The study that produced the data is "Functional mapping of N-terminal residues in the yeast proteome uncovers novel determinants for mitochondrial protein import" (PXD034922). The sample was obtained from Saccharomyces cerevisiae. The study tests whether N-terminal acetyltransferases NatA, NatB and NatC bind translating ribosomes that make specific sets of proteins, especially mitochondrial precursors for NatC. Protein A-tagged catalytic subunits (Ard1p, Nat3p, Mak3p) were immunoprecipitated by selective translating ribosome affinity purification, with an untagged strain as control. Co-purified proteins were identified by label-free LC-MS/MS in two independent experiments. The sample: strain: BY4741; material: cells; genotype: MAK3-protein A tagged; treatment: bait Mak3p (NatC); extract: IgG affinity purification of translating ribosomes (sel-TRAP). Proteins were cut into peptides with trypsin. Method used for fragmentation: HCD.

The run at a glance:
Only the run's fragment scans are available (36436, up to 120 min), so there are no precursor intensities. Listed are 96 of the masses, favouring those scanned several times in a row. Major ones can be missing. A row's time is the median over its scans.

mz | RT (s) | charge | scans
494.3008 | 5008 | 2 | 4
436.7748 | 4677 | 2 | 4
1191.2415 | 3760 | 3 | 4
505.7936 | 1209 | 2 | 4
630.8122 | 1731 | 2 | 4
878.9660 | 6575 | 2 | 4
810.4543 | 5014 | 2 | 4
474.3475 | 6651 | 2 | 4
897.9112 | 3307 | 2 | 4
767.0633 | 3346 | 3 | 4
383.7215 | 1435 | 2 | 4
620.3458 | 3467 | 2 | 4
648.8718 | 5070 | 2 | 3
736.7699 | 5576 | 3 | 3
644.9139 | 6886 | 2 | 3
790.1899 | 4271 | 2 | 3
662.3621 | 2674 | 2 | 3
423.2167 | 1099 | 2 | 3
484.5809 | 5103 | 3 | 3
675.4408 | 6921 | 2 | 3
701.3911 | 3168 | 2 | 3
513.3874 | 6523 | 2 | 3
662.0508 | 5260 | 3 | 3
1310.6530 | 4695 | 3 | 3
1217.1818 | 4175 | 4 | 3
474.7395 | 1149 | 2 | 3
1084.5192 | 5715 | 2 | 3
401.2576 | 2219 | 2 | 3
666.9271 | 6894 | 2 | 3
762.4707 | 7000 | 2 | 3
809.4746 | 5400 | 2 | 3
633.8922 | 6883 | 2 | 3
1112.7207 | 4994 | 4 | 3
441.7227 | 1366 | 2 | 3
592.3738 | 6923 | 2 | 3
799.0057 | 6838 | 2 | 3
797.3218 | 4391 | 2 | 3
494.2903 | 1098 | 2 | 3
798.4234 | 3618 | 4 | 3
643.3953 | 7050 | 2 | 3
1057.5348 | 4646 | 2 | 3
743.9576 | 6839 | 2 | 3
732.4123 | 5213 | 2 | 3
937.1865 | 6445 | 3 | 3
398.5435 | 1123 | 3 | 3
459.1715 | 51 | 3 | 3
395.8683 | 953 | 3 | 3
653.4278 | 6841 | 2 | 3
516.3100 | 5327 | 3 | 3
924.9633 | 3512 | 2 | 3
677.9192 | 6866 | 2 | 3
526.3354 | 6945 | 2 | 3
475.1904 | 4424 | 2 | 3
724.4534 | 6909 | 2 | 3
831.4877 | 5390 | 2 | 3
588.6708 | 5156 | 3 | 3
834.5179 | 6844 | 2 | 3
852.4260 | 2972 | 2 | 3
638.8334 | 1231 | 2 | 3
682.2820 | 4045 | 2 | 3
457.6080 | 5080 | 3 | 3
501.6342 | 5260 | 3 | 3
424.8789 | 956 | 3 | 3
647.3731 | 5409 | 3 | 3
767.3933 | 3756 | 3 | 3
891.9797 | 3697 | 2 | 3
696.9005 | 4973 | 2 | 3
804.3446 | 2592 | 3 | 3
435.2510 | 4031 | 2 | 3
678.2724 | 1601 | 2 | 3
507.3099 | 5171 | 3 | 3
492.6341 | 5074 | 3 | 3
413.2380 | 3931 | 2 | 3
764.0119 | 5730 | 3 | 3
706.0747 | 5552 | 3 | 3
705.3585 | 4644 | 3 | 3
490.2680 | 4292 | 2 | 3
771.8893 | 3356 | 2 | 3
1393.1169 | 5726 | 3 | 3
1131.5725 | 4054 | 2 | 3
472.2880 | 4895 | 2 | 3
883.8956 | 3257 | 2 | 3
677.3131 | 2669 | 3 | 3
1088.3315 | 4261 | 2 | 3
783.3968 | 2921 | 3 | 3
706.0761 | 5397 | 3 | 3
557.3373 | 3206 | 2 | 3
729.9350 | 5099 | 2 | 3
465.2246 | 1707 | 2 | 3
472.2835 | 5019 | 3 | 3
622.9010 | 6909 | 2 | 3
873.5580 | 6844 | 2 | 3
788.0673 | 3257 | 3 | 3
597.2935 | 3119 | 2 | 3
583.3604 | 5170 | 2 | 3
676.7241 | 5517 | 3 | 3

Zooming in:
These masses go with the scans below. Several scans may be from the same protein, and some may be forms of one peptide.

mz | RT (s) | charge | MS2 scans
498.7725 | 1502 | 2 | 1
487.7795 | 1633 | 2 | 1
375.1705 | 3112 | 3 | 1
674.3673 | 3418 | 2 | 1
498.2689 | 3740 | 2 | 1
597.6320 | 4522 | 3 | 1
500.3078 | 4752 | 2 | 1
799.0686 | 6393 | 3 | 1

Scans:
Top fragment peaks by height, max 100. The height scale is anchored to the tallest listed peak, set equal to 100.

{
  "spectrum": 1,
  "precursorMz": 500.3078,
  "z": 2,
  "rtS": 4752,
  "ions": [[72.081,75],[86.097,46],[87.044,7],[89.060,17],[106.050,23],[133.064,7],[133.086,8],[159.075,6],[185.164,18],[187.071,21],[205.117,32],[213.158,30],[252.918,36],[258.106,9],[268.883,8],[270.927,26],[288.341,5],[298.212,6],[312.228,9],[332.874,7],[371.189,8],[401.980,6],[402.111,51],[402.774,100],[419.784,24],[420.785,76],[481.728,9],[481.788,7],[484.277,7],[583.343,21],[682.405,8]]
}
Rank 1: GEALLVVLVS [confident, 99%]
Matched peaks: 72.081 = imm. V, 86.097 = imm. L/I, 106.050 = y1, 159.075 = a2, 187.071 = b2, 205.117 = y2, 258.106 = b3, 298.212 = int. ALL, 312.228 = int. LVV, 371.189 = b4, 484.277 = b5, 583.343 = b6, 682.405 = b7

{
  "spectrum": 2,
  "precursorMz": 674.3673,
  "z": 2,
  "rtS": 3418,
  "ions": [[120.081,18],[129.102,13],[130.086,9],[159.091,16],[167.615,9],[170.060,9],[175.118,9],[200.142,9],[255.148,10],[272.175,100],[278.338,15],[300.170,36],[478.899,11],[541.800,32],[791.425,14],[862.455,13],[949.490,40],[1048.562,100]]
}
Rank 1: WIVSASLDSTIR [fairly confident, 90%]
Matched peaks: 159.091 = imm. W, 175.118 = y1, 272.175 = a2, 300.170 = b2, 791.425 = y7, 862.455 = y8, 949.490 = y9, 1048.562 = y10

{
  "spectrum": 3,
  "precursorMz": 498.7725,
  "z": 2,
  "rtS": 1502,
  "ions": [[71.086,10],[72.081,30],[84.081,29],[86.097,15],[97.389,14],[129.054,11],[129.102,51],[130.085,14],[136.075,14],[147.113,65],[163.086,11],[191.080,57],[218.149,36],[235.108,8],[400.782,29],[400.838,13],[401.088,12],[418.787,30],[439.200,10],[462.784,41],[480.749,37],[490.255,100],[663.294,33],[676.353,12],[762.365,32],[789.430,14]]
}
Rank 1: unknown

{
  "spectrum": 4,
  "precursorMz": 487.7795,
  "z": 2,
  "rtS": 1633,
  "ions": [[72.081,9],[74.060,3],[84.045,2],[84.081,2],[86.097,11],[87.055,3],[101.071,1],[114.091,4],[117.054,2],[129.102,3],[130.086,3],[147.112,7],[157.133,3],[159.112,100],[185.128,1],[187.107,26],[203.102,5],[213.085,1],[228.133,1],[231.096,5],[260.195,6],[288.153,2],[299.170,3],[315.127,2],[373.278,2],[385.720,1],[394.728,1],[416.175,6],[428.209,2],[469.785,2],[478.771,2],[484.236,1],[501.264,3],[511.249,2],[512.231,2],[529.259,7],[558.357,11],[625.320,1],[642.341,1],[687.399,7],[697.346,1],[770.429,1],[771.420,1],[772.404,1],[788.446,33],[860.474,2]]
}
Rank 1: SVTEANIIK [confident, 99%]
Matched peaks: 72.081 = imm. V, 74.060 = imm. T, 84.045 = imm. E-H2O, 84.081 = imm. K-NH3, 86.097 = imm. L/I, 87.055 = imm. N, 129.102 = y1-H2O, 130.086 = y1-NH3, 147.112 = y1, 159.112 = a2, 187.107 = b2, 203.102 = int. TE-CO, 213.085 = int. TE-H2O, 228.133 = int. NI, 231.096 = int. TE, 260.195 = y2, 288.153 = b3, 299.170 = int. ANI, 315.127 = int. EAN, 373.278 = y3, 385.720 = y7-H2O++, 394.728 = y7++, 416.175 = int. TEAN, 428.209 = int. EANI, 478.771 = precursor-H2O++, 558.357 = y5, 687.399 = y6, 697.346 = b7-H2O, 770.429 = y7-H2O, 771.420 = y7-NH3, 788.446 = y7

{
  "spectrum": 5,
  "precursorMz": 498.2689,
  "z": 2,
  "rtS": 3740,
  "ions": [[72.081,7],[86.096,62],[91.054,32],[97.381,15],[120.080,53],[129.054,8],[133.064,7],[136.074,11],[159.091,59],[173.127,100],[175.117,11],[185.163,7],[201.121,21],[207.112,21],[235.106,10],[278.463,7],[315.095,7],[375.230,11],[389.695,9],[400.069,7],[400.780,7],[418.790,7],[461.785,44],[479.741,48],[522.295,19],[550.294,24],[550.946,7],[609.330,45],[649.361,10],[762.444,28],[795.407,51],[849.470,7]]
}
Rank 1: SLWSFSLR [confident, 99%]
Matched peaks: 86.096 = imm. L/I, 120.080 = imm. F, 159.091 = imm. W, 173.127 = a2, 175.117 = y1, 201.121 = b2, 207.112 = int. SF-CO, 235.106 = int. SF, 375.230 = y3, 389.695 = y6-NH3++, 522.295 = y4, 609.330 = y5, 795.407 = y6

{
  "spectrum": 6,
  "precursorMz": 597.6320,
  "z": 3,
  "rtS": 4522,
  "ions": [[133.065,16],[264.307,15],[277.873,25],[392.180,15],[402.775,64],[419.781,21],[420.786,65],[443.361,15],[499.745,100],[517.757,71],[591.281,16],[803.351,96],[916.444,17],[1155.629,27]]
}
Rank 1: LYDILQEIPDWEEK [fairly confident, 90%]
Matched peaks: 392.180 = b3, 591.281 = y4, 803.351 = y6, 916.444 = y7

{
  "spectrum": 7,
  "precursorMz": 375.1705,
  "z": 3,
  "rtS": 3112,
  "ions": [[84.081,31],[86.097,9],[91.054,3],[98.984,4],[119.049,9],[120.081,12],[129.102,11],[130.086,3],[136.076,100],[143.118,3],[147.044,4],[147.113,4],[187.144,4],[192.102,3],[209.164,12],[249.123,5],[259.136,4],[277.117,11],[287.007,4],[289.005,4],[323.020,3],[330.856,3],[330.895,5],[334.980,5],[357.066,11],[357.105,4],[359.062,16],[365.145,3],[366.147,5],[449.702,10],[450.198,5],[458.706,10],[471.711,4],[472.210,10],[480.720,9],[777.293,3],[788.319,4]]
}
Rank 1: none found

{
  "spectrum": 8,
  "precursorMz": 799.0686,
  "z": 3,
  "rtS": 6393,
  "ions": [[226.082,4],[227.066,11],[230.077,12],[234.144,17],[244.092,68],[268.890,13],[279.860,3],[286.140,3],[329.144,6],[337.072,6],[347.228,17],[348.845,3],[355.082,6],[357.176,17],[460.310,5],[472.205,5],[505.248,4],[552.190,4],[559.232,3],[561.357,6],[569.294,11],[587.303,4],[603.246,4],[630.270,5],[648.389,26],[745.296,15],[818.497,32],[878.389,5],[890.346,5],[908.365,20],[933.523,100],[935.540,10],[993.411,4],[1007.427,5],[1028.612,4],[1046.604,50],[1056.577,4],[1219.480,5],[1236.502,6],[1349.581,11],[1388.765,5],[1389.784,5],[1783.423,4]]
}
Rank 1: DQLDSADYVDNLIDGLSTILSK [confident, 99%]
Matched peaks: 226.082 = b2-H2O, 227.066 = b2-NH3, 230.077 = int. DN, 234.144 = y2, 244.092 = b2, 286.140 = int. IDG, 329.144 = int. VDN, 347.228 = y3, 357.176 = b3, 460.310 = y4, 472.205 = b4, 559.232 = b5, 561.357 = y5, 630.270 = b6, 648.389 = y6, 745.296 = b7, 818.497 = y8, 890.346 = b8-H2O, 908.365 = b8, 933.523 = y9, 1007.427 = b9, 1046.604 = y10, 1219.480 = b11-NH3, 1236.502 = b11, 1349.581 = b12, 1388.765 = y13

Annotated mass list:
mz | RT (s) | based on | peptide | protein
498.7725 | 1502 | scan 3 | unknown | -
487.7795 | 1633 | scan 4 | SVTEANIIK | RPS12
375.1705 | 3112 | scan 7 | unknown | -
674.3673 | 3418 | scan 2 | WIVSASLDSTIR | UTP21
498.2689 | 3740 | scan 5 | SLWSFSLR | UTP21
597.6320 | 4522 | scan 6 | LYDILQEIPDWEEK | UTP22
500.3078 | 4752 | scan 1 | GEALLVVLVS | RPS12
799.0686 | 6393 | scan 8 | DQLDSADYVDNLIDGLSTILSK | NIP1

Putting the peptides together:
- Scans 1 and 4: 2 peptides of Small ribosomal subunit protein eS12 (RPS12, P48589). These scans cover residues 55-73 of its 143 residues.
- Scans 2 and 5: 2 peptides of U3 small nucleolar RNA-associated protein 21 (UTP21, Q06078). These scans cover residues 374-381 and 599-610 of its 939 residues.